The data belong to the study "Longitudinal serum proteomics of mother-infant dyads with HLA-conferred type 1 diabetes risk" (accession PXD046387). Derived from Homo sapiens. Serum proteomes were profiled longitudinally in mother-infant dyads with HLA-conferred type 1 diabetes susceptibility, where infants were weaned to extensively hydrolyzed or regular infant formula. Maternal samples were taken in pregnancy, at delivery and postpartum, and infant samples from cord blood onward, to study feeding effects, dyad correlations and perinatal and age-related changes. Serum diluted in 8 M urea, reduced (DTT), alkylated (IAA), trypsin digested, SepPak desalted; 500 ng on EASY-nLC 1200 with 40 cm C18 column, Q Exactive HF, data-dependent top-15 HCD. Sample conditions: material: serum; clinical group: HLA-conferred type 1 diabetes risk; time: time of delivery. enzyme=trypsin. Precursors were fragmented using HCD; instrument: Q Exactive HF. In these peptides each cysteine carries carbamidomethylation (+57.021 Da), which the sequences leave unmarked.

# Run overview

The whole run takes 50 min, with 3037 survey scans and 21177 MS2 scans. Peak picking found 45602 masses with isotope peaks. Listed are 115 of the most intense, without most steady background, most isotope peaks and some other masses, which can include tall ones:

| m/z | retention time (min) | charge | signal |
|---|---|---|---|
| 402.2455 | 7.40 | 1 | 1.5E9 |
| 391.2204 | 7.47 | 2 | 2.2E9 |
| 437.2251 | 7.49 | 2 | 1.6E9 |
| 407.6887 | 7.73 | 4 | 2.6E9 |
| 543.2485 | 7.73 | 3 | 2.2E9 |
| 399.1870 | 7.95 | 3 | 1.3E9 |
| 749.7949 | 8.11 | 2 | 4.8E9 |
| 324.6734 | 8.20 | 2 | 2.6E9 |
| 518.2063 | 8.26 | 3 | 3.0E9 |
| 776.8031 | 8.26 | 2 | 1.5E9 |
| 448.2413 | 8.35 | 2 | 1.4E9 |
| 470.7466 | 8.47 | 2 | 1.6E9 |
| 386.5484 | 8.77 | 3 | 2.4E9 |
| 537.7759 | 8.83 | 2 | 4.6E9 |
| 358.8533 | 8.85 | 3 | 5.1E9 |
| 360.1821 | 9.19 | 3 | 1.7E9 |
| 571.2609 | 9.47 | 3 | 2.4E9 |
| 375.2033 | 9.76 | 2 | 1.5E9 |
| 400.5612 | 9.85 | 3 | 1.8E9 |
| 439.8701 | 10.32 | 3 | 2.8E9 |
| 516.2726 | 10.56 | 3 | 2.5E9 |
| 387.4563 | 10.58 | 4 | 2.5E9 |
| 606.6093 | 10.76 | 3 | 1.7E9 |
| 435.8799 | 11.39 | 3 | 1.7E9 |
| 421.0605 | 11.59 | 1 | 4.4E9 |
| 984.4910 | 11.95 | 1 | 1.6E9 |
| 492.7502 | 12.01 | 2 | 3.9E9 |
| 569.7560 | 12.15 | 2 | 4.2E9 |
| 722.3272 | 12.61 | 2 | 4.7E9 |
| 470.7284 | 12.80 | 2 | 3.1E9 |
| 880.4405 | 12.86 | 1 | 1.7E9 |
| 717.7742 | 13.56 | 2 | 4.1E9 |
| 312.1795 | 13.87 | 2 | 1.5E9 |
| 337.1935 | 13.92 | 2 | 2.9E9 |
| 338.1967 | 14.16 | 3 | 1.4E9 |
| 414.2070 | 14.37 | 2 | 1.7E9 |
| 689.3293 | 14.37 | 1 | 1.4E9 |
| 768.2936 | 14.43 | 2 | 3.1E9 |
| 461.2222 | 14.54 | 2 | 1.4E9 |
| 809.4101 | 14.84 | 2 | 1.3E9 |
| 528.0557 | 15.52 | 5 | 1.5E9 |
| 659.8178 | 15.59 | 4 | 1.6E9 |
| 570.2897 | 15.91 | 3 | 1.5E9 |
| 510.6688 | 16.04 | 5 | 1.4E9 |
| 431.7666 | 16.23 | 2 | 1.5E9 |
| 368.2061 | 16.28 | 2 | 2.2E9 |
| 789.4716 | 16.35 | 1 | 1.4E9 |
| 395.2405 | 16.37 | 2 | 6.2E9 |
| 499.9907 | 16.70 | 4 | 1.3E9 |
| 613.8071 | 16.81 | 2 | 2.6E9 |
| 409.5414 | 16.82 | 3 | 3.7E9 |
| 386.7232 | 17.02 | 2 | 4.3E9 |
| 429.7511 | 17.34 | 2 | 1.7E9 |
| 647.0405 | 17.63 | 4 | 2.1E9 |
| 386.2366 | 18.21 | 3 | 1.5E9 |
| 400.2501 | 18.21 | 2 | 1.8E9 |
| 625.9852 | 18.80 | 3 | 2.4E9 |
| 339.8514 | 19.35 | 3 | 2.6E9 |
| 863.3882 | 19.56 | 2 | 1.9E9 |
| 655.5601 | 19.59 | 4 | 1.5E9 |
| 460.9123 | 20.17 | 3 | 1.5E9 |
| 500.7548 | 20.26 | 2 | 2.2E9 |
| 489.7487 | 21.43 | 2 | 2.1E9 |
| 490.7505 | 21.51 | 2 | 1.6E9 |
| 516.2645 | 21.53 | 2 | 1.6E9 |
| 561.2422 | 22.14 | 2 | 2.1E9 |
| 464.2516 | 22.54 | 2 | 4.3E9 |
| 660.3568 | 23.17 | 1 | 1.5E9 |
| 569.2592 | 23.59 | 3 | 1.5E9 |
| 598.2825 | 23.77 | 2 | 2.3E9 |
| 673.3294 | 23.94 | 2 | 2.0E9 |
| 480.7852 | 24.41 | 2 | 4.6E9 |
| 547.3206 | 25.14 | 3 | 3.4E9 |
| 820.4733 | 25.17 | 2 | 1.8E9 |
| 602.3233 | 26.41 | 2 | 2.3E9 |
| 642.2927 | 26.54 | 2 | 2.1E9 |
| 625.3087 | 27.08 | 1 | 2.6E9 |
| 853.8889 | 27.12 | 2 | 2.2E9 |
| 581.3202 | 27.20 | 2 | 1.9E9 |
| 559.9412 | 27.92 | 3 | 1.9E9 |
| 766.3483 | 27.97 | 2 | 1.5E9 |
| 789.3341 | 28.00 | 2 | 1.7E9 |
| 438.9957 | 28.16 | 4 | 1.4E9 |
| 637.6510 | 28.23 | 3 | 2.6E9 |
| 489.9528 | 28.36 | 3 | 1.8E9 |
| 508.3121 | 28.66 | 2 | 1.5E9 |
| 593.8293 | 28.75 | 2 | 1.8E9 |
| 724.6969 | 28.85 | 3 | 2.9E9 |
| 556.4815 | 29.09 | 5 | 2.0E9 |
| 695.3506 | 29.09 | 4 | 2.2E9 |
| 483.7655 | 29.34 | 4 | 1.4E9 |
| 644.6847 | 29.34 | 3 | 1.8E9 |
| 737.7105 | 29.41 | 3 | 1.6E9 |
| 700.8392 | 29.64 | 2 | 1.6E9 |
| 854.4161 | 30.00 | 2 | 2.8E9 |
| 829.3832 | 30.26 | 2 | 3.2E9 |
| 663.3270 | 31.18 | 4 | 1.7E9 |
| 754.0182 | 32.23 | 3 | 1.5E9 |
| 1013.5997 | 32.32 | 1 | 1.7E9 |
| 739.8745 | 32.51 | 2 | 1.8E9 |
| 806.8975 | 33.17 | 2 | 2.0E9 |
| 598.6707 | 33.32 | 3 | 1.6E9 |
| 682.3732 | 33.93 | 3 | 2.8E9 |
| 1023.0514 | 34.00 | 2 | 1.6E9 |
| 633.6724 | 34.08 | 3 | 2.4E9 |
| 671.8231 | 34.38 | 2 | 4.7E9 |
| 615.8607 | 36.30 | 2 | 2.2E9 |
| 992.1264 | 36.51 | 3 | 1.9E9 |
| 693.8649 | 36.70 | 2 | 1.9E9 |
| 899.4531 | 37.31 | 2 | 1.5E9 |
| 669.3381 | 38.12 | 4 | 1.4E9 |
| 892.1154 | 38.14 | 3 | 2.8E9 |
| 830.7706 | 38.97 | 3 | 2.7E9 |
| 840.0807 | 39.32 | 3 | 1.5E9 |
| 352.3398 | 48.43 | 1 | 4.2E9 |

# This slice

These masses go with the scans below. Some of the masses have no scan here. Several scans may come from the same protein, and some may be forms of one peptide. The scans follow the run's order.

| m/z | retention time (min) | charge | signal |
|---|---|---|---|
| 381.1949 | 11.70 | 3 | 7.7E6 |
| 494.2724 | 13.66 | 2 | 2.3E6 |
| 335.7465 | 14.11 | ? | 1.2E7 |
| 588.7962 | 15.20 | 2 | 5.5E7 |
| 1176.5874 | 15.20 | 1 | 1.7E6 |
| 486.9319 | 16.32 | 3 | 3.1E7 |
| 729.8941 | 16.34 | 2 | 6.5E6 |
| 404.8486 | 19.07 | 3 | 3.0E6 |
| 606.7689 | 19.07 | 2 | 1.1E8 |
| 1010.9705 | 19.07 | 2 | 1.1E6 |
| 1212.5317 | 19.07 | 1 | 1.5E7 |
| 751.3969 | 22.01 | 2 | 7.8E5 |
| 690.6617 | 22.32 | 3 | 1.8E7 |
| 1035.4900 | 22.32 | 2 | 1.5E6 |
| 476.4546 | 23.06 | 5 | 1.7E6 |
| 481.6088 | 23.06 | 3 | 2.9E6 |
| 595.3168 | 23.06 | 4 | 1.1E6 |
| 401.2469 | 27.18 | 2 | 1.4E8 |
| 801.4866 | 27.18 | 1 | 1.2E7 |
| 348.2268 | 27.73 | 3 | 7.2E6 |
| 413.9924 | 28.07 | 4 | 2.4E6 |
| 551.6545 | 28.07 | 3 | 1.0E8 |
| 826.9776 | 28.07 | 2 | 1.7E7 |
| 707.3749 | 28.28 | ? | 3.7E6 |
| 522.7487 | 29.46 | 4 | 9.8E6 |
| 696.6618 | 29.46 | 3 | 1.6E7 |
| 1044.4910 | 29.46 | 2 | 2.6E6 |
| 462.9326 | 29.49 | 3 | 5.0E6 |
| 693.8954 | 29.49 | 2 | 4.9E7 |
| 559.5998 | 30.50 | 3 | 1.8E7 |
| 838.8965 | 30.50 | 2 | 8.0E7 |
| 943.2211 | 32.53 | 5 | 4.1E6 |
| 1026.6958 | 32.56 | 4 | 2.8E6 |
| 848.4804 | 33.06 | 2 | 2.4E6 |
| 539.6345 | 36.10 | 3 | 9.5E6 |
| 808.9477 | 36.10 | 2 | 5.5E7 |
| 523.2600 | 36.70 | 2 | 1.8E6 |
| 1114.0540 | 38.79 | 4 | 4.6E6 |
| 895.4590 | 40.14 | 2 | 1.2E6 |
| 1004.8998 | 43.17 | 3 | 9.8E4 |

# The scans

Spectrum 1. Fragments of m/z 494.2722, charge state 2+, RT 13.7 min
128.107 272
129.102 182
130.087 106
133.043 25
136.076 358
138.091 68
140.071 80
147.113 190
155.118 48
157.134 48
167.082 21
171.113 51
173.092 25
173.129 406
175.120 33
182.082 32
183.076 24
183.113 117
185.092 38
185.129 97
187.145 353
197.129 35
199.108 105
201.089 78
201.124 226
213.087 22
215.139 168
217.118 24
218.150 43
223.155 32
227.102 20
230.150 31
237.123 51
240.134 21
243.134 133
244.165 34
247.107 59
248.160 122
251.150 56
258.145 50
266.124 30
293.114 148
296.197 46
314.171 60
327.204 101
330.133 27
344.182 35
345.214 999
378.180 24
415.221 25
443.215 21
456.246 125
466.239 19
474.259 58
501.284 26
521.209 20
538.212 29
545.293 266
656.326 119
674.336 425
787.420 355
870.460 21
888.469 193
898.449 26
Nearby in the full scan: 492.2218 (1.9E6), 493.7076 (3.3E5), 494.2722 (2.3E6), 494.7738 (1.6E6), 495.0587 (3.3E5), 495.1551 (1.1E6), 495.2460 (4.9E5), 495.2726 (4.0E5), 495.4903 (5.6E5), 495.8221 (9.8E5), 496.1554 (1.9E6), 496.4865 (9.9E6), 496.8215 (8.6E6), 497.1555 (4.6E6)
Labelled peaks: 147.113 y1 | 248.160 y2 | 345.214 y3 | 474.259 y4 | 545.293 y5 | 674.336 y6 | 787.420 y7 | 888.469 y8 | 201.124 b2 | 129.102 y1-H2O | 130.087 y1-NH3 | 230.150 y2-H2O | 327.204 y3-H2O | 456.246 y4-H2O | 656.326 y6-H2O | 870.460 y8-H2O | 183.113 b2-H2O | 296.197 b3-H2O | 173.129 a2 | 171.113 PT-CO internal | 173.092 EA-CO internal | 183.076 EA-H2O internal | 187.145 TI-CO internal | 197.129 TI-H2O internal | 199.108 PT internal | 201.089 EA internal | 215.139 TI internal | 227.102 EP internal | 243.134 IE internal | 314.171 IEA internal | 330.133 EAE internal | 344.182 TIE internal | 415.221 TIEA internal | 443.215 IEAE internal
Putative IDs:
1. VTIEAEPTK: 0.99
From: Pregnancy-specific beta-1-glycoprotein 1 (PSG1, P11464) (or a close relative)

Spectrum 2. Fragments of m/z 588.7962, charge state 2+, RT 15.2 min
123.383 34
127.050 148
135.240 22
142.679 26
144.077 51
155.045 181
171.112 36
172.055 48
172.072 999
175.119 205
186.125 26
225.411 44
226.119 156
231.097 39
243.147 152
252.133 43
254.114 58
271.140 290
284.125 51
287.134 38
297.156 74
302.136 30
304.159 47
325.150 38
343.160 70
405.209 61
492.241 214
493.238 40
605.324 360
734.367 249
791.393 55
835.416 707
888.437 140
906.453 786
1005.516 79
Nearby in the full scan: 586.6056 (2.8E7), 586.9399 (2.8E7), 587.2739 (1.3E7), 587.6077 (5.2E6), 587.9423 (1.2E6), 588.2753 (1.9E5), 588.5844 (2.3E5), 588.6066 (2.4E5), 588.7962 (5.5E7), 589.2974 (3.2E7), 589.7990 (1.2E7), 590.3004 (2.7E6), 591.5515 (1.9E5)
Labelled peaks: 175.119 y1 | 304.159 y2 | 405.209 y3 | 492.241 y4 | 605.324 y5 | 734.367 y6 | 835.416 y7 | 906.453 y8 | 1005.516 y9 | 172.072 b2 | 271.140 b3 | 287.134 y2-NH3 | 888.437 y8-H2O | 155.045 b2-NH3 | 254.114 b3-NH3 | 325.150 b4-NH3 | 144.077 a2 | 243.147 a3 | 171.112 VA internal | 231.097 TE internal | 284.125 ATE-H2O internal | 302.136 ATE internal
Putative IDs:
1. GNVATEISTER: 0.99
From: Apolipoprotein B-100 (APOB, P04114)

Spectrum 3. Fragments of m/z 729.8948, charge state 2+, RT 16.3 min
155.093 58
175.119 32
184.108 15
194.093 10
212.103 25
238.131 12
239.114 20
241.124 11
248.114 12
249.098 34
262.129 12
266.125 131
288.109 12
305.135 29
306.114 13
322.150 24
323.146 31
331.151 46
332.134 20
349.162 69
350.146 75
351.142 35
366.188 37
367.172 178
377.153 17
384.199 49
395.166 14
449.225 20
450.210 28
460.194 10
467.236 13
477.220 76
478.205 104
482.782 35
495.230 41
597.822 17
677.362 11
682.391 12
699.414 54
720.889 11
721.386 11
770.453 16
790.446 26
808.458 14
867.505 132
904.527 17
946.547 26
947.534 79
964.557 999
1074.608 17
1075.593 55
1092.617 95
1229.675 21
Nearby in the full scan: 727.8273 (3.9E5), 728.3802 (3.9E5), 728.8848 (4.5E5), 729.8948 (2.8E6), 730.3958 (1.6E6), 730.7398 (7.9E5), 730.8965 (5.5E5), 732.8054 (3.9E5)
Labelled peaks: 175.119 y1 | 699.414 y6 | 770.453 y7 | 867.505 y8 | 964.557 y9 | 482.782 y9²⁺ | 1092.617 y10 | 1229.675 y11 | 367.172 b3 | 495.230 b4 | 682.391 y6-NH3 | 946.547 y9-H2O | 947.534 y9-NH3 | 1074.608 y10-H2O | 1075.593 y10-NH3 | 212.103 b2-H2O | 349.162 b3-H2O | 350.146 b3-NH3 | 477.220 b4-H2O | 478.205 b4-NH3 | 467.236 a4 | 720.889 prec-H2O²⁺ | 721.386 prec-NH3²⁺ | 238.131 HQ-CO internal | 239.114 TH internal | 266.125 HQ internal
Putative IDs:
1. QTHQPPAPNSLIR: 0.99
From: Complement C1q subcomponent subunit C (C1QC, P02747)

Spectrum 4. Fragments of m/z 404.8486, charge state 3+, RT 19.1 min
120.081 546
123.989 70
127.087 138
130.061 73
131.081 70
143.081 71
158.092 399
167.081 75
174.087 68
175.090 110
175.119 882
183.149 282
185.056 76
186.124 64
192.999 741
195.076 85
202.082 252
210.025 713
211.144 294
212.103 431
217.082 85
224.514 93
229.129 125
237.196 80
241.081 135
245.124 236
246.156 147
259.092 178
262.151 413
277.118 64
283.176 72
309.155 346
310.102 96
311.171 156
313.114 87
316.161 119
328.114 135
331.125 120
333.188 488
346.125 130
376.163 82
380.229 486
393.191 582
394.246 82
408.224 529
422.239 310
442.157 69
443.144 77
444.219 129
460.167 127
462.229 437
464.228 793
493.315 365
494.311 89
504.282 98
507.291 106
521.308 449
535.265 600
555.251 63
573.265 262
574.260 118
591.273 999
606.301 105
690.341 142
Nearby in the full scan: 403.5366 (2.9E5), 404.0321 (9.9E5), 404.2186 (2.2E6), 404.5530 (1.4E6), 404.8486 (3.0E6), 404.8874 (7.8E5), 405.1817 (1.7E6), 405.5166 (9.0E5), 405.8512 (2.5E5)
Labelled peaks: 175.119 y1 | 262.151 y2 | 393.191 y3 | 464.228 y4 | 535.265 y5 | 606.301 y6 | 202.082 b2 | 331.125 b3 | 460.167 b4 | 158.092 y1-NH3 | 245.124 y2-NH3 | 376.163 y3-NH3 | 185.056 b2-NH3 | 313.114 b3-H2O | 442.157 b4-H2O | 443.144 b4-NH3 | 174.087 a2 | 328.114 SEE-H2O internal | 346.125 SEE internal | 120.081 imm(F)
Putative IDs:
1. NSEEFAAAMSR: 0.99
From: Apolipoprotein B-100 (APOB, P04114)
Probably co-isolated: LPPNVVEESAR (3+, m/z 404.22): 211.144 b2 | 246.156 y2 | 333.188 y3 | 422.239 b4 | 462.229 y4 | 521.308 b5 | 591.273 y5 | 690.341 y6

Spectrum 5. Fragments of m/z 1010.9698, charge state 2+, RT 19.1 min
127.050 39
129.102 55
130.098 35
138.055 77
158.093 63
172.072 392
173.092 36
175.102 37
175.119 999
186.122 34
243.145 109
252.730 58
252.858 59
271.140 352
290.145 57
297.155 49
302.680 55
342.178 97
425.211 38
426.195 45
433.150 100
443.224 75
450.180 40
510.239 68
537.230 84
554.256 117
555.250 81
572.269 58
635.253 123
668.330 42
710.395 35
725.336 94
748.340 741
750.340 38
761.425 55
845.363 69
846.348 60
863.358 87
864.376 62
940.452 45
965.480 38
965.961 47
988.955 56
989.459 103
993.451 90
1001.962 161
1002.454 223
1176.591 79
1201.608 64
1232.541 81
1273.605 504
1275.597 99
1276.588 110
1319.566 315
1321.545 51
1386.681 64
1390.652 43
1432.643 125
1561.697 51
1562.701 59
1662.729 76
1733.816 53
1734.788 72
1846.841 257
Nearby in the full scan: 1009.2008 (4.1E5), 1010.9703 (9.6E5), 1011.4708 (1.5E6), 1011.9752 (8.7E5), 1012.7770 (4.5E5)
Compared with scan 2, the neutral mass is about 844.35 Da heavier. Recurring here: scan 2's b2, b3 and y1.
Labelled peaks: 175.119 y1 | 290.145 y2 | 450.180 y3 | 635.253 y5 | 748.340 y6 | 863.358 y7 | 725.336 y12²⁺ | 172.072 b2 | 271.140 b3 | 342.178 b4 | 443.224 b5 | 572.269 b6 | 1273.605 b12 | 1386.681 b13 | 1846.841 b17 | 158.093 y1-NH3 | 433.150 y3-NH3 | 845.363 y7-H2O | 846.348 y7-NH3 | 1232.541 y10-NH3 | 1319.566 y11-NH3 | 1432.643 y12-NH3 | 1561.697 y13-NH3 | 1662.729 y14-NH3 | 425.211 b5-H2O | 426.195 b5-NH3 | 554.256 b6-H2O | 555.250 b6-NH3 | 668.330 b7-NH3 | 243.145 a3 | 1001.962 prec-H2O²⁺ | 1002.454 prec-NH3²⁺ | 173.092 AT internal | 1562.701 y13-NH3 13C
Putative IDs:
1. GNVATEISTERDLGQCDR: 0.99
From: Apolipoprotein B-100 (APOB, P04114)

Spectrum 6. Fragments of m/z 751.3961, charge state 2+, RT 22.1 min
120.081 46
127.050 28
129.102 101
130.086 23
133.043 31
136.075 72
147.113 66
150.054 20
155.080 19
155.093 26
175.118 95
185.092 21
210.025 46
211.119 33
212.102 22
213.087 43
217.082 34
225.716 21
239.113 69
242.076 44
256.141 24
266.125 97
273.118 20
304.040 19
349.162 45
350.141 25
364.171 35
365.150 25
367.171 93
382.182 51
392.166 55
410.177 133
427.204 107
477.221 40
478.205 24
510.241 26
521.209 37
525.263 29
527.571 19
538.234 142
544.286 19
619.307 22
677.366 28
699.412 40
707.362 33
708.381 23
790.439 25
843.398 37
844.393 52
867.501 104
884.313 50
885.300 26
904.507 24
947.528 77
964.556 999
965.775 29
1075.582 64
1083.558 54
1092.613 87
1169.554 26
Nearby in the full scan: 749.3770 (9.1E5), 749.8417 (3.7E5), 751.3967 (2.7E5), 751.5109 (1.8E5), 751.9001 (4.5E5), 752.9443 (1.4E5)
Compared with scan 3, this peptide measures about 43.00 Da heavier. The peaks in common include that scan's y1, y6, y8, y9 and y10. Moved by the same mass: that scan's b3 to 410.177, b4 to 538.234.
Labelled peaks: 175.118 y1 | 699.412 y6 | 867.501 y8 | 964.556 y9 | 1092.613 y10 | 273.118 b2 | 410.177 b3 | 538.234 b4 | 947.528 y9-NH3 | 1075.582 y10-NH3 | 392.166 b3-H2O | 521.209 b4-NH3 | 382.182 a3 | 510.241 a4 | 211.119 TH-CO internal | 212.102 PN internal | 239.113 TH internal | 266.125 HQ internal | 349.162 THQ-H2O internal | 367.171 THQ internal
Putative IDs:
1. (carb)-QTHQPPAPNSLIR: 0.85
2. anything else: 0.15
From: Complement C1q subcomponent subunit C (C1QC, P02747)

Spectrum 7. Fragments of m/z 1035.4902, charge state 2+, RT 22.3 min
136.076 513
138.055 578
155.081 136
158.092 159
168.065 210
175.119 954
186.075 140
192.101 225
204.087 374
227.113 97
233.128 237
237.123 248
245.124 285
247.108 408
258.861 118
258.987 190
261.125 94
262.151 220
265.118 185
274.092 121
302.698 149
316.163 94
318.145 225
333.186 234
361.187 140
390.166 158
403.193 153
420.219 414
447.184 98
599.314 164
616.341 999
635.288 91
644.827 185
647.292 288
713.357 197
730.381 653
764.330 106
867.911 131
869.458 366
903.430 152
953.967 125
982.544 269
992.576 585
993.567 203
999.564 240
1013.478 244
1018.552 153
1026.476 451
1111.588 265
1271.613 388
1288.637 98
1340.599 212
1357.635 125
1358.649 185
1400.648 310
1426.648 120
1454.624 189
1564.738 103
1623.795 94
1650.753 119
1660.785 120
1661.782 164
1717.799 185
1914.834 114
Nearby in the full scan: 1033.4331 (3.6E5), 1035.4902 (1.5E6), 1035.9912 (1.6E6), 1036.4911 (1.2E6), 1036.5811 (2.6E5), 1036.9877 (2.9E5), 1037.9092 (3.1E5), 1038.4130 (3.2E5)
Labelled peaks: 175.119 y1 | 262.151 y2 | 333.186 y3 | 420.219 y4 | 616.341 y6 | 730.381 y7 | 999.564 y9 | 1288.637 y11 | 644.827 y11²⁺ | 867.911 y15²⁺ | 903.430 y16²⁺ | 953.967 y17²⁺ | 265.118 b2 | 1340.599 b11 | 1454.624 b12 | 1650.753 b14 | 158.092 y1-NH3 | 245.124 y2-NH3 | 316.163 y3-NH3 | 403.193 y4-NH3 | 599.314 y6-NH3 | 713.357 y7-NH3 | 869.458 y8-NH3 | 982.544 y9-NH3 | 1111.588 y10-NH3 | 1271.613 y11-NH3 | 1400.648 y12-NH3 | 1660.785 y14-NH3 | 1717.799 y15-NH3 | 247.108 b2-H2O | 318.145 b3-H2O | 635.288 b6-H2O | 764.330 b7-H2O | 237.123 a2 | 1026.476 prec-H2O²⁺ | 155.081 GP internal | 233.128 PY-CO internal | 261.125 PY internal | 390.166 PYE internal | 447.184 GPYE internal | 136.076 imm(Y) | 1661.782 y14-NH3 13C
Putative IDs:
1. YTAGPYECEIRNPVSASR: 0.99
From: Pregnancy-specific beta-1-glycoprotein 1 (PSG1, P11464) (or a close relative)

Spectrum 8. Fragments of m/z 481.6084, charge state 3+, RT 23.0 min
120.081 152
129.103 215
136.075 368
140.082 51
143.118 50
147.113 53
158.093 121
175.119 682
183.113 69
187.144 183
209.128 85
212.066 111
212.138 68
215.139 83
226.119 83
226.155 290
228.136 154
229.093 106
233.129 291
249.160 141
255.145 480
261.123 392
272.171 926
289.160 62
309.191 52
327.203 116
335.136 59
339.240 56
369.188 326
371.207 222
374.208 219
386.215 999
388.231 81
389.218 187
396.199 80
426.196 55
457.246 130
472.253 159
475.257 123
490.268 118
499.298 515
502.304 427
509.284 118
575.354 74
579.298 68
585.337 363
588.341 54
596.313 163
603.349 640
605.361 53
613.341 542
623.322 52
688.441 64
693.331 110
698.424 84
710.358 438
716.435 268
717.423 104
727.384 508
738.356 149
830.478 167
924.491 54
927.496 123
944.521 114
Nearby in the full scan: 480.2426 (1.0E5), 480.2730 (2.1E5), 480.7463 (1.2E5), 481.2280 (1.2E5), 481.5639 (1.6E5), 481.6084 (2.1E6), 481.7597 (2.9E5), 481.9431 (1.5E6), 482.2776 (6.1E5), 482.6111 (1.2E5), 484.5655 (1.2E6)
Labelled peaks: 175.119 y1 | 272.171 y2 | 386.215 y3 | 499.298 y4 | 613.341 y5 | 727.384 y6 | 226.155 b2 | 389.218 b3 | 502.304 b4 | 603.349 b5 | 716.435 b6 | 830.478 b7 | 944.521 b8 | 158.093 y1-NH3 | 255.145 y2-NH3 | 369.188 y3-NH3 | 596.313 y5-NH3 | 710.358 y6-NH3 | 924.491 y8-NH3 | 209.128 b2-NH3 | 371.207 b3-H2O | 585.337 b5-H2O | 698.424 b6-H2O | 927.496 b8-NH3 | 575.354 a5 | 688.441 a6 | 187.144 IT-CO internal | 215.139 IT internal | 228.136 IN internal | 229.093 NN internal | 233.129 PY-CO internal | 261.123 PY internal | 374.208 PYI internal | 475.257 PYIT internal | 588.341 PYITI internal | 136.075 imm(Y)
Putative IDs:
1. KPYITINNLNPR: 0.99
From: Pregnancy-specific beta-1-glycoprotein 1 (PSG1, P11464) (or a close relative)

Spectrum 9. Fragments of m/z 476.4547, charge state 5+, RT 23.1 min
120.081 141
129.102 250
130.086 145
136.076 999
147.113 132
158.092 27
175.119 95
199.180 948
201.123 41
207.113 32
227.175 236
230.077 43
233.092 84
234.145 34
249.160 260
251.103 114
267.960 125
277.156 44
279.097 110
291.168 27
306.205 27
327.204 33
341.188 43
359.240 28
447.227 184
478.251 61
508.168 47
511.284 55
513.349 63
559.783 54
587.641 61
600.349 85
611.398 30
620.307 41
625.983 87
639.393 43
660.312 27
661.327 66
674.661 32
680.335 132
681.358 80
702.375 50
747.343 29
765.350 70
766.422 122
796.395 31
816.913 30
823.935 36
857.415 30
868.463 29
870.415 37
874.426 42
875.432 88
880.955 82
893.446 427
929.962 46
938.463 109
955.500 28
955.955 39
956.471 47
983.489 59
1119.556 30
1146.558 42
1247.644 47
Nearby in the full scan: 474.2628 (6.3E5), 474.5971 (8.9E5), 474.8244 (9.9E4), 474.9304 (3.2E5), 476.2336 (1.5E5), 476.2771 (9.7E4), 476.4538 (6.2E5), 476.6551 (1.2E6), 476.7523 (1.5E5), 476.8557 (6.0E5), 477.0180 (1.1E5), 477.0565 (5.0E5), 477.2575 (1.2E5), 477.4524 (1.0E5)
Labelled peaks: 147.113 y1 | 234.145 y2 | 291.168 y3 | 341.188 y6²⁺ | 796.395 y7 | 893.446 y8 | 447.227 y8²⁺ | 1247.644 y12 | 702.375 y13²⁺ | 766.422 y14²⁺ | 511.284 y14³⁺ | 823.935 y15²⁺ | 880.955 y16²⁺ | 587.641 y16³⁺ | 938.463 y17²⁺ | 625.983 y17³⁺ | 680.335 y18³⁺ | 227.175 b2 | 129.102 y1-H2O | 130.086 y1-NH3 | 875.432 y8-H2O | 929.962 y17-NH3²⁺ | 199.180 a2 | 230.077 DN internal | 249.160 IY-CO internal | 251.103 YD-CO internal | 277.156 IY internal | 279.097 YD internal | 508.168 YDNN(deam) internal | 660.312 PDRFSG internal | 120.081 imm(F) | 136.076 imm(Y)
Putative IDs:
1. LLIYDNN(deam)KRPSGIPDRFSGSK: 0.90
2. LLIYDN(deam)NKRPSGIPDRFSGSK: 0.05
Positional isomers that this scan does not fully resolve.
From: Immunoglobulin lambda variable 1-51 (IGLV1-51, P01701)

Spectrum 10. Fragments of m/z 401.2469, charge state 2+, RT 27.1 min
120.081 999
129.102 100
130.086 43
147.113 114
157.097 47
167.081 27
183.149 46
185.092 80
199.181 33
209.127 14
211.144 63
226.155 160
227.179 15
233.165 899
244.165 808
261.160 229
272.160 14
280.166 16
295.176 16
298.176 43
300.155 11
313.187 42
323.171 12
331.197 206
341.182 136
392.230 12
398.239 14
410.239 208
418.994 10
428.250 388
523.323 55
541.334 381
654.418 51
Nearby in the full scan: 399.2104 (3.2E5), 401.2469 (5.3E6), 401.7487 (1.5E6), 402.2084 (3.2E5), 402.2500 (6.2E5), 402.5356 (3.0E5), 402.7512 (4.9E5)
Labelled peaks: 147.113 y1 | 244.165 y2 | 331.197 y3 | 428.250 y4 | 541.334 y5 | 654.418 y6 | 261.160 b2 | 129.102 y1-H2O | 130.086 y1-NH3 | 226.155 y2-H2O | 313.187 y3-H2O | 410.239 y4-H2O | 523.323 y5-H2O | 233.165 a2 | 157.097 PS-CO internal | 167.081 PS-H2O internal | 183.149 IP-CO internal | 185.092 PS internal | 211.144 IP internal | 280.166 IPS-H2O internal | 298.176 IPS internal | 120.081 imm(F)
Putative IDs:
1. FIIPSPK: 0.99
From: Apolipoprotein B-100 (APOB, P04114)

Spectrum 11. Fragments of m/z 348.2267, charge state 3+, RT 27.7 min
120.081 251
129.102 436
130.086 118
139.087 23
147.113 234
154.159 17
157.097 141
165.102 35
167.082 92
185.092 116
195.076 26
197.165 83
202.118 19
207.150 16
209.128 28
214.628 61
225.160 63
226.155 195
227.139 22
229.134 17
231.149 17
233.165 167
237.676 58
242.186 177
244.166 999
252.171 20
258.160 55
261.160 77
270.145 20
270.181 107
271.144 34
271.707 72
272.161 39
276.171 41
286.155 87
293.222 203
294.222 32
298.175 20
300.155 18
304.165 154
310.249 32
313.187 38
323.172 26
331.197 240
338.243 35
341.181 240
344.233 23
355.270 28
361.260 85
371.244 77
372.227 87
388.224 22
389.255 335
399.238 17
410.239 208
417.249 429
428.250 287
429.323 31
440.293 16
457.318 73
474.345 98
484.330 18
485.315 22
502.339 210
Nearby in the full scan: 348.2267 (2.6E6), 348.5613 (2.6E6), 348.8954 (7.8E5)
Relative to scan 10, the neutral mass is about 241.18 Da heavier. Recurring here: that scan's y1, y2, y3 and y4. Moved by the same mass: scan 10's b2 to 502.339 (b4 here).
Labelled peaks: 147.113 y1 | 244.166 y2 | 331.197 y3 | 428.250 y4 | 214.628 y4²⁺ | 242.186 b2 | 389.255 b3 | 502.339 b4 | 129.102 y1-H2O | 130.086 y1-NH3 | 226.155 y2-H2O | 227.139 y2-NH3 | 313.187 y3-H2O | 157.097 y3-H2O²⁺ | 410.239 y4-H2O | 225.160 b2-NH3 | 371.244 b3-H2O | 372.227 b3-NH3 | 484.330 b4-H2O | 485.315 b4-NH3 | 361.260 a3 | 474.345 a4 | 167.082 PS-H2O internal | 185.092 PS internal | 233.165 FI-CO internal | 261.160 FI internal | 276.171 KF internal | 298.175 IPS internal | 120.081 imm(F)
Putative IDs:
1. LKFIIPSPK: 0.99
From: Apolipoprotein B-100 (APOB, P04114)

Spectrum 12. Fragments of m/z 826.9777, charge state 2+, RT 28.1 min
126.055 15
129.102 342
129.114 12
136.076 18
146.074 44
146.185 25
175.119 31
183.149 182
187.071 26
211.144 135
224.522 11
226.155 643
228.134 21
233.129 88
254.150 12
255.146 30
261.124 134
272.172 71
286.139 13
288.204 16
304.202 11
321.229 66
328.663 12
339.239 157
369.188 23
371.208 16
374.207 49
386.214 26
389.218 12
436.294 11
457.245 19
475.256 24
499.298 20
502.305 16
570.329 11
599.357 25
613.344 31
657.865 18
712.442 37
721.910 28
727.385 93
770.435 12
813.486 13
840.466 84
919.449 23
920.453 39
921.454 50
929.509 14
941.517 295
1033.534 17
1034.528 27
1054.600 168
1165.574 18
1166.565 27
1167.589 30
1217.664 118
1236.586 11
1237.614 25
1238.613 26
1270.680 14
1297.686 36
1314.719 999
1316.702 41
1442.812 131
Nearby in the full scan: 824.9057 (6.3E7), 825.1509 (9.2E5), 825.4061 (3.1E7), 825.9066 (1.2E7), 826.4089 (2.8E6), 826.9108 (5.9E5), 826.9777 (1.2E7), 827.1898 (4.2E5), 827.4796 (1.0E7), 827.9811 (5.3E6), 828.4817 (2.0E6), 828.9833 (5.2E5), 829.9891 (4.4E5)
Relative to scan 8, the neutral mass is about 210.14 Da heavier. Shared peaks include that scan's y1, y2, y3, y4, y5 and y6. Shifted by that mass: that scan's b2 to 436.294 (b4 here), b3 to 599.357 (b5 here), b4 to 712.442 (b6 here), b5 to 813.486 (b7 here).
Labelled peaks: 175.119 y1 | 272.172 y2 | 386.214 y3 | 499.298 y4 | 613.344 y5 | 727.385 y6 | 840.466 y7 | 941.517 y8 | 1054.600 y9 | 1217.664 y10 | 1314.719 y11 | 657.865 y11²⁺ | 1442.812 y12 | 721.910 y12²⁺ | 770.435 y13²⁺ | 211.144 b2 | 339.239 b3 | 436.294 b4 | 599.357 b5 | 712.442 b6 | 813.486 b7 | 255.146 y2-NH3 | 369.188 y3-NH3 | 1297.686 y11-NH3 | 321.229 b3-H2O | 183.149 a2 | 226.155 PK internal | 228.134 IN internal | 233.129 PY-CO internal | 261.124 PY internal | 374.207 PYI internal | 389.218 KPY internal | 475.256 PYIT internal | 502.305 KPYI internal | 129.114 imm(R) | 136.076 imm(Y)
Putative IDs:
1. LPKPYITINNLNPR: 0.99
From: Pregnancy-specific beta-1-glycoprotein 1 (PSG1, P11464) (or a close relative)

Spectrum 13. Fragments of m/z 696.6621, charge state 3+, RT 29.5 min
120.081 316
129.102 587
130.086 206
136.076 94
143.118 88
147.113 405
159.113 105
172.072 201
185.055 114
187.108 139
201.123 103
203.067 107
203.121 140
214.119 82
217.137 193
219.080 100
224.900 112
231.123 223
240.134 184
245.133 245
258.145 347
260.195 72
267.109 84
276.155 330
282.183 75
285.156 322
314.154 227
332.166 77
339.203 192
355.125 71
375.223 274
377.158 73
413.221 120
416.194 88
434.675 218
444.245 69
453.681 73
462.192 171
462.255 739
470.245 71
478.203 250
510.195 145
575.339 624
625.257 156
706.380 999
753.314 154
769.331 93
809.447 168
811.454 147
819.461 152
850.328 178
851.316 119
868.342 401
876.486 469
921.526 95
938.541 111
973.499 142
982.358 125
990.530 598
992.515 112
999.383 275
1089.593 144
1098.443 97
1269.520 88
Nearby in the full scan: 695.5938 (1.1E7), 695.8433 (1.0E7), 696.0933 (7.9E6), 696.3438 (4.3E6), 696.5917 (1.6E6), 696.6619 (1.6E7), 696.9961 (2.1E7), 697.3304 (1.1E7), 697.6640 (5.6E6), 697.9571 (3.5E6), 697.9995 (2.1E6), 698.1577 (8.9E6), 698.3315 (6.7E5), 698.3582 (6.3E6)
Labelled peaks: 147.113 y1 | 276.155 y2 | 375.223 y3 | 462.255 y4 | 575.339 y5 | 706.380 y6 | 819.461 y7 | 876.486 y8 | 990.530 y9 | 1089.593 y10 | 625.257 b5 | 753.314 b6 | 377.158 b6²⁺ | 868.342 b7 | 434.675 b7²⁺ | 999.383 b8 | 1098.443 b9 | 1269.520 b11 | 129.102 y1-H2O | 130.086 y1-NH3 | 258.145 y2-H2O | 444.245 y4-H2O | 973.499 y9-NH3 | 478.203 b4-H2O | 850.328 b7-H2O | 851.316 b7-NH3 | 982.358 b8-NH3 | 203.067 a2 | 159.113 SV-CO internal | 172.072 NG internal | 187.108 SV internal | 201.123 LS internal | 214.119 VN internal | 217.137 IM-CO internal | 245.133 IM internal | 267.109 HE internal | 285.156 NGI internal | 314.154 MLS-H2O internal | 332.166 MLS internal | 416.194 NGIM internal | 510.195 HEQD internal
Putative IDs:
1. DDKHEQDMVNGIMLSVEK: 0.99
From: Apolipoprotein B-100 (APOB, P04114)

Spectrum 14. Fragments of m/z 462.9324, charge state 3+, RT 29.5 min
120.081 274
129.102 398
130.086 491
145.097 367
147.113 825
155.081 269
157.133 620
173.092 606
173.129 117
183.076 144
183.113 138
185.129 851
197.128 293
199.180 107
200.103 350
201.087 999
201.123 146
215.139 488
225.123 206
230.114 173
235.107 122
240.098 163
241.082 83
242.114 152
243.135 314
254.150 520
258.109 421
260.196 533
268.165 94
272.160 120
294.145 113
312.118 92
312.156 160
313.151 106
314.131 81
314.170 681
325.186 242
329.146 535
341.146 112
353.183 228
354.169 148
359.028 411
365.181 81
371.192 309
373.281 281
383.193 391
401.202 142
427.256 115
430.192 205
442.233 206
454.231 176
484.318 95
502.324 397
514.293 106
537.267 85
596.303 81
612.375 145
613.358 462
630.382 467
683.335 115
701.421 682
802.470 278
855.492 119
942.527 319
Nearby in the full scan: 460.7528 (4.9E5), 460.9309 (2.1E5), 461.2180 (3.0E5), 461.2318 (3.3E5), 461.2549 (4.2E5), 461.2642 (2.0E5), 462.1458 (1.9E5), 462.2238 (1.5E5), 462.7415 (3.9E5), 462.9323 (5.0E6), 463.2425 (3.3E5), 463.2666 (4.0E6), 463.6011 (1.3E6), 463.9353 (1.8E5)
Labelled peaks: 147.113 y1 | 260.196 y2 | 373.281 y3 | 502.324 y4 | 630.382 y5 | 701.421 y6 | 802.470 y7 | 185.129 b2 | 314.170 b3 | 427.256 b4 | 514.293 b5 | 129.102 y1-H2O | 130.086 y1-NH3 | 484.318 y4-H2O | 612.375 y5-H2O | 613.358 y5-NH3 | 855.492 y8-H2O | 942.527 y9-H2O | 157.133 a2 | 145.097 AT-CO internal | 155.081 AT-H2O internal | 173.092 AT internal | 173.129 LS-CO internal | 183.076 AE-H2O internal | 183.113 LS-H2O internal | 200.103 AQ internal | 201.087 AE internal | 201.123 LS internal | 215.139 EL-CO internal | 225.123 EL-H2O internal | 230.114 QE-CO internal | 240.098 QE-H2O internal | 243.135 EL internal | 254.150 LSA-H2O internal | 258.109 QE internal | 272.160 LSA internal | 329.146 AQE internal | 353.183 QEI-H2O internal | 371.192 QEI internal | 401.202 AELS internal | 430.192 TAQE internal | 442.233 AQEI internal
Putative IDs:
1. IAELSATAQEIIK: 0.99
From: Apolipoprotein B-100 (APOB, P04114)

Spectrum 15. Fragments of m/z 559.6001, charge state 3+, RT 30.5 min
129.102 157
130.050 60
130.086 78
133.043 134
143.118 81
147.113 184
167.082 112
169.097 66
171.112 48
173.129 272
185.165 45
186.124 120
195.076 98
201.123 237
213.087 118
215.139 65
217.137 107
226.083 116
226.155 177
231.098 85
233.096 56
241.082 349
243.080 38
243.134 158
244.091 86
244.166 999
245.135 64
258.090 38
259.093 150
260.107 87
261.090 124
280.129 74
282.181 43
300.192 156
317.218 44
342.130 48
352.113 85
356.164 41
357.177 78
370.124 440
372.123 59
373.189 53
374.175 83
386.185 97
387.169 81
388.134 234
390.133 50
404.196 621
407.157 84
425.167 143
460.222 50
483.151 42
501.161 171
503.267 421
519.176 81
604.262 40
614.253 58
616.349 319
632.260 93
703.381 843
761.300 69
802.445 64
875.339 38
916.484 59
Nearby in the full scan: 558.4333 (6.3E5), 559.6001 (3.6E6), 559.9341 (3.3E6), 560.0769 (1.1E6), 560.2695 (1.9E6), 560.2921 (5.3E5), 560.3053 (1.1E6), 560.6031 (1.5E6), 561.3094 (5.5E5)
Labelled peaks: 147.113 y1 | 244.166 y2 | 404.196 y3 | 503.267 y4 | 616.349 y5 | 703.381 y6 | 802.445 y7 | 916.484 y8 | 259.093 b2 | 388.134 b3 | 519.176 b4 | 632.260 b5 | 761.300 b6 | 875.339 b7 | 129.102 y1-H2O | 130.086 y1-NH3 | 226.155 y2-H2O | 386.185 y3-H2O | 387.169 y3-NH3 | 241.082 b2-H2O | 370.124 b3-H2O | 501.161 b4-H2O | 614.253 b5-H2O | 231.098 a2 | 604.262 a5 | 173.129 SL-CO internal | 201.123 SL internal | 215.139 LE-CO internal | 226.083 EN-H2O internal | 233.096 EM-CO internal | 243.080 EM-H2O internal | 243.134 LE internal | 244.091 EN internal | 258.090 CP internal | 260.107 VC internal | 261.090 EM internal | 282.181 VSL-H2O internal | 300.192 VSL internal | 356.164 EML-H2O internal | 357.177 LEN internal | 372.123 EEM-H2O internal | 373.189 LVC internal | 374.175 EML internal | 390.133 EEM internal | 460.222 SLVC internal | 133.043 imm(C(cam))
Putative IDs:
1. EEEMLENVSLVCPK: 0.99
From: Apolipoprotein B-100 (APOB, P04114)

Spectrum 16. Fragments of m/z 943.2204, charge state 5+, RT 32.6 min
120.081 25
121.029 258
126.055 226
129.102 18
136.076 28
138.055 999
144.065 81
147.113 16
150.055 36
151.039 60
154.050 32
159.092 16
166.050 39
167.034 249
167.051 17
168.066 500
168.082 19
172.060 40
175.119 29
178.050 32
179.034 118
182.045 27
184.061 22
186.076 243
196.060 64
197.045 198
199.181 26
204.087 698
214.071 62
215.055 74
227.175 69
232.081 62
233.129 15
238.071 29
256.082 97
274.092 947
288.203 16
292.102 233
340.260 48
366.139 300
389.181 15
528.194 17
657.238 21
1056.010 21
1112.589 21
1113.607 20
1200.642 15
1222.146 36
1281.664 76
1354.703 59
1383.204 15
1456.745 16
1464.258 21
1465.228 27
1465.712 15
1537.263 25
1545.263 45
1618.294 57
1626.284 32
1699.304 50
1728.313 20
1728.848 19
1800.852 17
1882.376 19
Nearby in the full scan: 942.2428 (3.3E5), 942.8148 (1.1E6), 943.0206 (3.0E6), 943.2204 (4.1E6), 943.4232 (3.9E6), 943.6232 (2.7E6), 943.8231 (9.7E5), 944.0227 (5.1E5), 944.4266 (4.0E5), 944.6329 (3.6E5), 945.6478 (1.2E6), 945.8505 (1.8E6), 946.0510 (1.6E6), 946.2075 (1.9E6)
Labelled peaks: 175.119 y1 | 288.203 y2 | 227.175 b2 | 340.260 b3 | 199.181 a2 | 138.055 oxonium HexNAc fragment | 144.065 oxonium HexNAc fragment | 168.066 oxonium HexNAc-2H2O | 186.076 oxonium HexNAc-H2O | 204.087 oxonium HexNAc | 274.092 oxonium NeuAc-H2O | 292.102 oxonium NeuAc | 366.139 oxonium HexHexNAc | 528.194 oxonium Hex2HexNAc | 657.238 oxonium HexHexNAcNeuAc | 1281.664 Y1²⁺ | 1354.703 Y1+Fuc²⁺ | 1383.204 Y2²⁺ | 1464.258 Y3²⁺ | 1545.263 Y4²⁺ | 1626.284 Y5²⁺ | 389.181 PYQ internal | 136.076 imm(Y)
Putative IDs:
1. ILILPSVTRN(HexNAc4Hex5Fuc1NeuAc2)ETGPYQCEIR via the M+2 peak: 0.90
From: Pregnancy-specific beta-1-glycoprotein 1 (PSG1, P11464) (or a close relative)

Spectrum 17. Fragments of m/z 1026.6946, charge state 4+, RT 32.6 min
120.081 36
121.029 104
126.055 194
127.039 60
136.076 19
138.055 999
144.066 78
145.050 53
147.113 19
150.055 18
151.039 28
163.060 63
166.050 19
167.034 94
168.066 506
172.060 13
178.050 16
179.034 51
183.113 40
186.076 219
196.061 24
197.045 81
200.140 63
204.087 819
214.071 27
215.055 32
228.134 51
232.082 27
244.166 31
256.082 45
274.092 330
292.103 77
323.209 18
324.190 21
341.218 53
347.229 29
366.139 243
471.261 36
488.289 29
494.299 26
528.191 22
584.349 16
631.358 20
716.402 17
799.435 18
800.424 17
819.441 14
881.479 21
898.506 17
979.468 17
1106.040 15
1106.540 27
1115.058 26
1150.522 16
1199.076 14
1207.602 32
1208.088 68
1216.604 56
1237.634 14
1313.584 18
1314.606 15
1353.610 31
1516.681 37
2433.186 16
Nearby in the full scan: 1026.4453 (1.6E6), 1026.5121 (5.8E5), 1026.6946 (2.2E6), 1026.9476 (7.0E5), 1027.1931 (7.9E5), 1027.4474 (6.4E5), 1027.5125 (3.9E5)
Labelled peaks: 147.113 y1 | 347.229 y3 | 494.299 y4 | 631.358 y5 | 819.441 y7 | 979.468 y8 | 1150.522 y10 | 1313.584 y11 | 228.134 b2 | 341.218 b3 | 488.289 b4 | 716.402 b6 | 323.209 b3-H2O | 324.190 b3-NH3 | 471.261 b4-NH3 | 584.349 b5-NH3 | 799.435 b7-H2O | 800.424 b7-NH3 | 898.506 b8-H2O | 200.140 a2 | 138.055 oxonium HexNAc fragment | 144.066 oxonium HexNAc fragment | 168.066 oxonium HexNAc-2H2O | 186.076 oxonium HexNAc-H2O | 204.087 oxonium HexNAc | 274.092 oxonium NeuAc-H2O | 292.103 oxonium NeuAc | 366.139 oxonium HexHexNAc | 528.191 oxonium Hex2HexNAc | 1115.058 Y0²⁺ | 1216.604 Y1²⁺ | 120.081 imm(F) | 136.076 imm(Y)
Putative IDs:
1. QVLFLDTVYGN(HexNAc3Hex6NeuAc1)CSTHFTVK via the M+2 peak: 0.90
From: Apolipoprotein B-100 (APOB, P04114)

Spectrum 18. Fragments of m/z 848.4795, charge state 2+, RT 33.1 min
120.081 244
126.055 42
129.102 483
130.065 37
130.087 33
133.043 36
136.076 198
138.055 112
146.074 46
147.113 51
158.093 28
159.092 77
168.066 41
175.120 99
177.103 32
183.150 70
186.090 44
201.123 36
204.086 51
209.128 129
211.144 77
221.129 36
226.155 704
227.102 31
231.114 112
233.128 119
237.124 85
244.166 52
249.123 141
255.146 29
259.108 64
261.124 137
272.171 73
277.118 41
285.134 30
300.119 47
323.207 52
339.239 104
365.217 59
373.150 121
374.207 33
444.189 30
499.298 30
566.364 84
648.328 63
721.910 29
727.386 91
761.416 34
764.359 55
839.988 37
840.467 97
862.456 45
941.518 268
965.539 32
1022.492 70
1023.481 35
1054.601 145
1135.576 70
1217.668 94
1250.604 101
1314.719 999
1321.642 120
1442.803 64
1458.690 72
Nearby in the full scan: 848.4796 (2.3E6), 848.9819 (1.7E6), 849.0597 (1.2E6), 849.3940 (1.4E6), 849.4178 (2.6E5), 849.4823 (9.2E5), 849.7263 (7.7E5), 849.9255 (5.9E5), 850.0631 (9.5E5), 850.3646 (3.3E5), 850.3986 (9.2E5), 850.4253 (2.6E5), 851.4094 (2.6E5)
Relative to scan 12, this peptide measures about 43.00 Da heavier. Recurring here: scan 12's y6, y7, y8, y9, y10, y11, y12 and y12²⁺.
Labelled peaks: 175.120 y1 | 272.171 y2 | 499.298 y4 | 727.386 y6 | 840.467 y7 | 941.518 y8 | 1054.601 y9 | 1217.668 y10 | 1314.719 y11 | 1442.803 y12 | 721.910 y12²⁺ | 761.416 b13²⁺ | 158.093 y1-NH3 | 255.146 y2-NH3 | 365.217 b3-NH3 | 129.102 a1 | 226.155 a2 | 233.128 PY-CO internal | 261.124 PY internal | 323.207 PKP internal | 374.207 PYI internal | 136.076 imm(Y)
Putative IDs:
1. (carb)-LPKPYITINNLNPR: 0.80
2. anything else: 0.20
From: Pregnancy-specific beta-1-glycoprotein 1 (PSG1, P11464) (or a close relative), if the peptide is right

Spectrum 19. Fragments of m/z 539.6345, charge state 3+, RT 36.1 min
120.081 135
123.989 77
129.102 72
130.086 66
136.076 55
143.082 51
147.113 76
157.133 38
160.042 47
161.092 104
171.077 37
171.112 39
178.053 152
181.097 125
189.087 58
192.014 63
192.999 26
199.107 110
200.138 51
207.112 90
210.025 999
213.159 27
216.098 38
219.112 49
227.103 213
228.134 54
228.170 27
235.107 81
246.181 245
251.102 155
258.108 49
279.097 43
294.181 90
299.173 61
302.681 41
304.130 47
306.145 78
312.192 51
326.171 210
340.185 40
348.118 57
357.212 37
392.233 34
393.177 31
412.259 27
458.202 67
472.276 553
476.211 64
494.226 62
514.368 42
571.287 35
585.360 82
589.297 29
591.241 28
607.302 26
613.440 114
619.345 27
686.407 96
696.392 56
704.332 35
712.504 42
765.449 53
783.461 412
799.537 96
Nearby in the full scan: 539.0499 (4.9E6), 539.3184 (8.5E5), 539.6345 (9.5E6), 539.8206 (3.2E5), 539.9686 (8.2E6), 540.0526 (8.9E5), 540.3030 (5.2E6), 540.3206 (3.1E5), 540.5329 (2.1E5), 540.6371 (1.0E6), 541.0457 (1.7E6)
Labelled peaks: 147.113 y1 | 246.181 y2 | 472.276 y4 | 585.360 y5 | 686.407 y6 | 783.461 y7 | 392.233 y7²⁺ | 189.087 b2 | 494.226 b5 | 607.302 b6 | 129.102 y1-H2O | 130.086 y1-NH3 | 228.170 y2-H2O | 357.212 y3-H2O | 765.449 y7-H2O | 171.077 b2-H2O | 258.108 b3-H2O | 476.211 b5-H2O | 589.297 b6-H2O | 704.332 b7-NH3 | 161.092 a2 | 294.181 LPT-H2O internal | 299.173 ALN internal | 306.145 SFA internal | 312.192 LPT internal | 326.171 PEV internal | 340.185 LPE internal | 393.177 SSFA internal | 120.081 imm(F)
Putative IDs:
1. TSSFALNLPTLPEVK: 0.99
From: Apolipoprotein B-100 (APOB, P04114)

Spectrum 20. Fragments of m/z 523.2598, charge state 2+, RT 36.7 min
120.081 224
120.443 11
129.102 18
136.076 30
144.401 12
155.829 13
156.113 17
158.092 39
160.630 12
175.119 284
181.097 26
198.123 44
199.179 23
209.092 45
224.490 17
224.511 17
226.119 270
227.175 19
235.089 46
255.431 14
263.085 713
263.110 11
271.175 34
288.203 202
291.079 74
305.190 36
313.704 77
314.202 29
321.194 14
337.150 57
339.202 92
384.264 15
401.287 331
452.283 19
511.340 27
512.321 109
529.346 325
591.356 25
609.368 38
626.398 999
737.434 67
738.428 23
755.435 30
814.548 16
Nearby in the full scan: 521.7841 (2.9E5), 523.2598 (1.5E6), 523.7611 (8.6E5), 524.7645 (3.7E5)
Labelled peaks: -
Putative IDs: no reliable match

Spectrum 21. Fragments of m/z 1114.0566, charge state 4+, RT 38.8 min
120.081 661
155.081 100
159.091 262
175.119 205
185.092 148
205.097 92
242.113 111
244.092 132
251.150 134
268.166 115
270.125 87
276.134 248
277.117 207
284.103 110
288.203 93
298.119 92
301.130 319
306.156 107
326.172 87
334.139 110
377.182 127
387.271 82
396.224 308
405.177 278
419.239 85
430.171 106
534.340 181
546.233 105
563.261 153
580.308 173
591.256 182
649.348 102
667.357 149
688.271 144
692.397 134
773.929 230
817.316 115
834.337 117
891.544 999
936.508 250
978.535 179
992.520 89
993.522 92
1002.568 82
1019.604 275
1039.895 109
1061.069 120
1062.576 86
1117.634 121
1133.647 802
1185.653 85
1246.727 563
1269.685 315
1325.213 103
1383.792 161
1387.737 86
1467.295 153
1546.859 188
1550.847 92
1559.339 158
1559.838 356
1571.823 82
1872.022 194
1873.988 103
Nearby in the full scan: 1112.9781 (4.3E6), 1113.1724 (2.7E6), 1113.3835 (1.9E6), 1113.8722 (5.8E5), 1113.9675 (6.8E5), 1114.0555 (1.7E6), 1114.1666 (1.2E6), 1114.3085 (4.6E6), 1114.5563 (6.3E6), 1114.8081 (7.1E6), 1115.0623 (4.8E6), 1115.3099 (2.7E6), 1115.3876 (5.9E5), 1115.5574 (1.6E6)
Labelled peaks: 175.119 y1 | 288.203 y2 | 387.271 y3 | 534.340 y4 | 891.544 y7 | 1019.604 y8 | 1133.647 y9 | 1246.727 y10 | 1383.792 y11 | 692.397 y11²⁺ | 1546.859 y12 | 773.929 y12²⁺ | 1872.022 y15 | 936.508 y15²⁺ | 1185.653 y19²⁺ | 1269.685 y21²⁺ | 1467.295 y25²⁺ | 978.535 y25³⁺ | 1559.339 y27²⁺ | 1039.895 y27³⁺ | 276.134 b3 | 405.177 b4 | 591.256 b5 | 834.337 b7 | 1002.568 y8-NH3 | 1325.213 y22-NH3²⁺ | 688.271 b6-NH3 | 817.316 b7-NH3 | 377.182 a4 | 563.261 a5 | 155.081 PG internal | 185.092 PS internal | 205.097 GF internal | 242.113 SPG internal | 244.092 NE internal | 251.150 HL internal | 268.166 PGL internal | 277.117 FE internal | 301.130 WN internal | 306.156 PAH internal | 326.172 PLD internal | 334.139 GFE internal | 396.224 PGLQ internal | 419.239 PAHL internal | 430.171 EWN internal | 580.308 PSPGLQ internal | 667.357 PAHLTF internal | 120.081 imm(F) | 159.091 imm(W) | 1559.838 y27²⁺ 13C
Putative IDs:
1. AGFEWNEDGAGTTPSPGLQPAHLTFPLDYHLNQPFIFVLR: 0.90
From: Pigment epithelium-derived factor (SERPINF1, P36955)

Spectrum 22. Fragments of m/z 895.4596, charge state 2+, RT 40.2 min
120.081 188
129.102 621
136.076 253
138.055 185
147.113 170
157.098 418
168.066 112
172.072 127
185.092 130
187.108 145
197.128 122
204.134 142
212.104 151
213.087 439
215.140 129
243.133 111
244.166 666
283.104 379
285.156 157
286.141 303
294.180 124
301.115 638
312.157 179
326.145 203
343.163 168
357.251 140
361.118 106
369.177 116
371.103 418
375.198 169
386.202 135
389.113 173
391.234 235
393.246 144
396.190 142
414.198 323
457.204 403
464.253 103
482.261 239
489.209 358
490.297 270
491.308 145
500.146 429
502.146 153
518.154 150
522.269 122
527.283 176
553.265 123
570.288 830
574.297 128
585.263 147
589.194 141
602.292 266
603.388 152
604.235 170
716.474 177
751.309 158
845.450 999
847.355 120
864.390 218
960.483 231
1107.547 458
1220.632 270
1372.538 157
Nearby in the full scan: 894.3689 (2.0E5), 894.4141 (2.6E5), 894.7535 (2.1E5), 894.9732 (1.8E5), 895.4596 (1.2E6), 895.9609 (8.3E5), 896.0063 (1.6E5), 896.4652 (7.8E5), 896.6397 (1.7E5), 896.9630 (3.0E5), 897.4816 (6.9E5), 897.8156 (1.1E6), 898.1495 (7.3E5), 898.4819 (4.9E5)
Labelled peaks: 147.113 y1 | 244.166 y2 | 357.251 y3 | 845.450 y7 | 960.483 y8 | 1107.547 y9 | 1220.632 y10 | 157.098 b1 | 286.141 b2 | 343.163 b3 | 457.204 b4 | 570.288 b5 | 553.265 b5-NH3 | 129.102 a1 | 283.104 EGN-H2O internal | 285.156 GNL internal | 301.115 EGN internal | 326.145 PNN internal | 414.198 EGNL internal | 489.209 PNNY internal | 602.292 PNNYL internal | 120.081 imm(F) | 136.076 imm(Y)
Putative IDs:
1. (carb)-IEGNLIFDPNNYLPK: 0.90
From: Apolipoprotein B-100 (APOB, P04114)

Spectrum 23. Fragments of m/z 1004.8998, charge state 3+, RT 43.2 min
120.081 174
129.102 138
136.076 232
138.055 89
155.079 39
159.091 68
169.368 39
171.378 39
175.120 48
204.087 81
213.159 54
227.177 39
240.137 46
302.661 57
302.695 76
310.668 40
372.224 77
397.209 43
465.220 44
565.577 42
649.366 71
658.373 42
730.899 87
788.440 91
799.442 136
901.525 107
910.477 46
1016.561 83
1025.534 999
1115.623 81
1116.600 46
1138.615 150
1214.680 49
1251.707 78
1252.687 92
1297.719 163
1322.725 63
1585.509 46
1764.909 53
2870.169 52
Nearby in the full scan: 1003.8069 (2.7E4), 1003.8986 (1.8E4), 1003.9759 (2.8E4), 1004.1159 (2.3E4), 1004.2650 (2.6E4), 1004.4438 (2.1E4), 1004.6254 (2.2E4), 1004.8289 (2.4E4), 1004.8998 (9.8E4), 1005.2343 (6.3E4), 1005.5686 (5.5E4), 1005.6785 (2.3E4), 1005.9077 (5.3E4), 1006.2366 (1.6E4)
Labelled peaks: 175.120 y1 | 799.442 y7 | 1025.534 y9 | 1138.615 y10 | 1251.707 y11 | 1322.725 y12 | 465.220 b4 | 788.440 b7 | 901.525 b8 | 1016.561 b9 | 1115.623 b10 | 1214.680 b11 | 658.373 b12²⁺ | 910.477 y8-H2O | 1297.719 b12-H2O | 649.366 b12-H2O²⁺ | 730.899 b13-H2O²⁺ | 213.159 LV internal | 227.177 LL internal | 136.076 imm(Y)
Putative IDs:
1. (carb)-VHANPLLIDVVTYLVALIPEPSAQQLR: 0.85
2. anything else: 0.15
From: Apolipoprotein B-100 (APOB, P04114)

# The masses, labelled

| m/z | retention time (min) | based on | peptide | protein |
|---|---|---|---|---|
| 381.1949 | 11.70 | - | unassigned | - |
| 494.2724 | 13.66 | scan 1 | VTIEAEPTK | PSG1 (or a close relative) |
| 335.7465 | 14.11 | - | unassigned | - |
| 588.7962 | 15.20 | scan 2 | GNVATEISTER | APOB |
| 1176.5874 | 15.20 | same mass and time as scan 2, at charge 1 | GNVATEISTER | APOB |
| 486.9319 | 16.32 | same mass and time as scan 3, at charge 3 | QTHQPPAPNSLIR | C1QC |
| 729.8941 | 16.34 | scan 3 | QTHQPPAPNSLIR | C1QC |
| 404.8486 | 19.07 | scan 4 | NSEEFAAAMSR | APOB |
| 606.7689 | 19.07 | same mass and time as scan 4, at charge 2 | NSEEFAAAMSR | APOB |
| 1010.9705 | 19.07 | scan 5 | GNVATEISTERDLGQCDR | APOB |
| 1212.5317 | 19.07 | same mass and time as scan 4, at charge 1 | NSEEFAAAMSR | APOB |
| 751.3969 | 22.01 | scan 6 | (carb)-QTHQPPAPNSLIR | C1QC |
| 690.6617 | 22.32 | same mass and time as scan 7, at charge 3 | YTAGPYECEIRNPVSASR | PSG1 (or a close relative) |
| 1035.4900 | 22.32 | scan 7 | YTAGPYECEIRNPVSASR | PSG1 (or a close relative) |
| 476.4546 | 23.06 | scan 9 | LLIYDNN(deam)KRPSGIPDRFSGSK (site uncertain) | IGLV1-51 |
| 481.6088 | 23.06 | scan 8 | KPYITINNLNPR | PSG1 (or a close relative) |
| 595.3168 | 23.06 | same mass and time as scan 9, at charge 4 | LLIYDNN(deam)KRPSGIPDRFSGSK (site uncertain) | IGLV1-51 |
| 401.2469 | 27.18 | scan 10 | FIIPSPK | APOB |
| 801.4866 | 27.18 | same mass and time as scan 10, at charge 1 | FIIPSPK | APOB |
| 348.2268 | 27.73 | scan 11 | LKFIIPSPK | APOB |
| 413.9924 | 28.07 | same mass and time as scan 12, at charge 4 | LPKPYITINNLNPR | PSG1 (or a close relative) |
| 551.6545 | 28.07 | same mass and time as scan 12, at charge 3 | LPKPYITINNLNPR | PSG1 (or a close relative) |
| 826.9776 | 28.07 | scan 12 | LPKPYITINNLNPR | PSG1 (or a close relative) |
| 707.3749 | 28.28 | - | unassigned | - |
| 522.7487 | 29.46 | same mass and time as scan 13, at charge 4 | DDKHEQDMVNGIMLSVEK | APOB |
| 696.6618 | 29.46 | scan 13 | DDKHEQDMVNGIMLSVEK | APOB |
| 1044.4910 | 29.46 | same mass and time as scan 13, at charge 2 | DDKHEQDMVNGIMLSVEK | APOB |
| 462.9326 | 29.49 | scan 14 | IAELSATAQEIIK | APOB |
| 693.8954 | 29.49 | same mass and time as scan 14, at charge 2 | IAELSATAQEIIK | APOB |
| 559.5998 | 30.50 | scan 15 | EEEMLENVSLVCPK | APOB |
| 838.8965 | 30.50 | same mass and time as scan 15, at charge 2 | EEEMLENVSLVCPK | APOB |
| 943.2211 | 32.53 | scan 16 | ILILPSVTRN(HexNAc4Hex5Fuc1NeuAc2)ETGPYQCEIR via the M+2 peak | PSG1 (or a close relative) |
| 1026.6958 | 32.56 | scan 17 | QVLFLDTVYGN(HexNAc3Hex6NeuAc1)CSTHFTVK via the M+2 peak | APOB |
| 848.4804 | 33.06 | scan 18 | (carb)-LPKPYITINNLNPR (uncertain) | PSG1 (or a close relative), if the peptide is right |
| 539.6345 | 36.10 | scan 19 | TSSFALNLPTLPEVK | APOB |
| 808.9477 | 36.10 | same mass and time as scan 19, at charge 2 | TSSFALNLPTLPEVK | APOB |
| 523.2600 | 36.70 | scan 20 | unassigned | - |
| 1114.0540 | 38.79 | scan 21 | AGFEWNEDGAGTTPSPGLQPAHLTFPLDYHLNQPFIFVLR | SERPINF1 |
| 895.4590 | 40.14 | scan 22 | (carb)-IEGNLIFDPNNYLPK | APOB |
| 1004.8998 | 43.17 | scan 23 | (carb)-VHANPLLIDVVTYLVALIPEPSAQQLR | APOB |

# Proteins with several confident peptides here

- Scans 1, 7, 8, 12 and 16: 5 peptides of Pregnancy-specific beta-1-glycoprotein 1 (PSG1, P11464). These scans cover residues 36-44, 210-227, 239-252 and 294-313 of its 419 residues. Each could also come from a close relative. Scan 18 may belong here too.
- Scans 2, 4, 5, 10, 11, 13, 14, 15, 17, 19, 22 and 23: 12 peptides of Apolipoprotein B-100 (APOB, P04114). These scans cover residues 28-41, 118-128, 175-193, 197-214, 401-427, 655-669, 743-760, 922-930, 3776-3790 and 4466-4478 of its 4563 residues.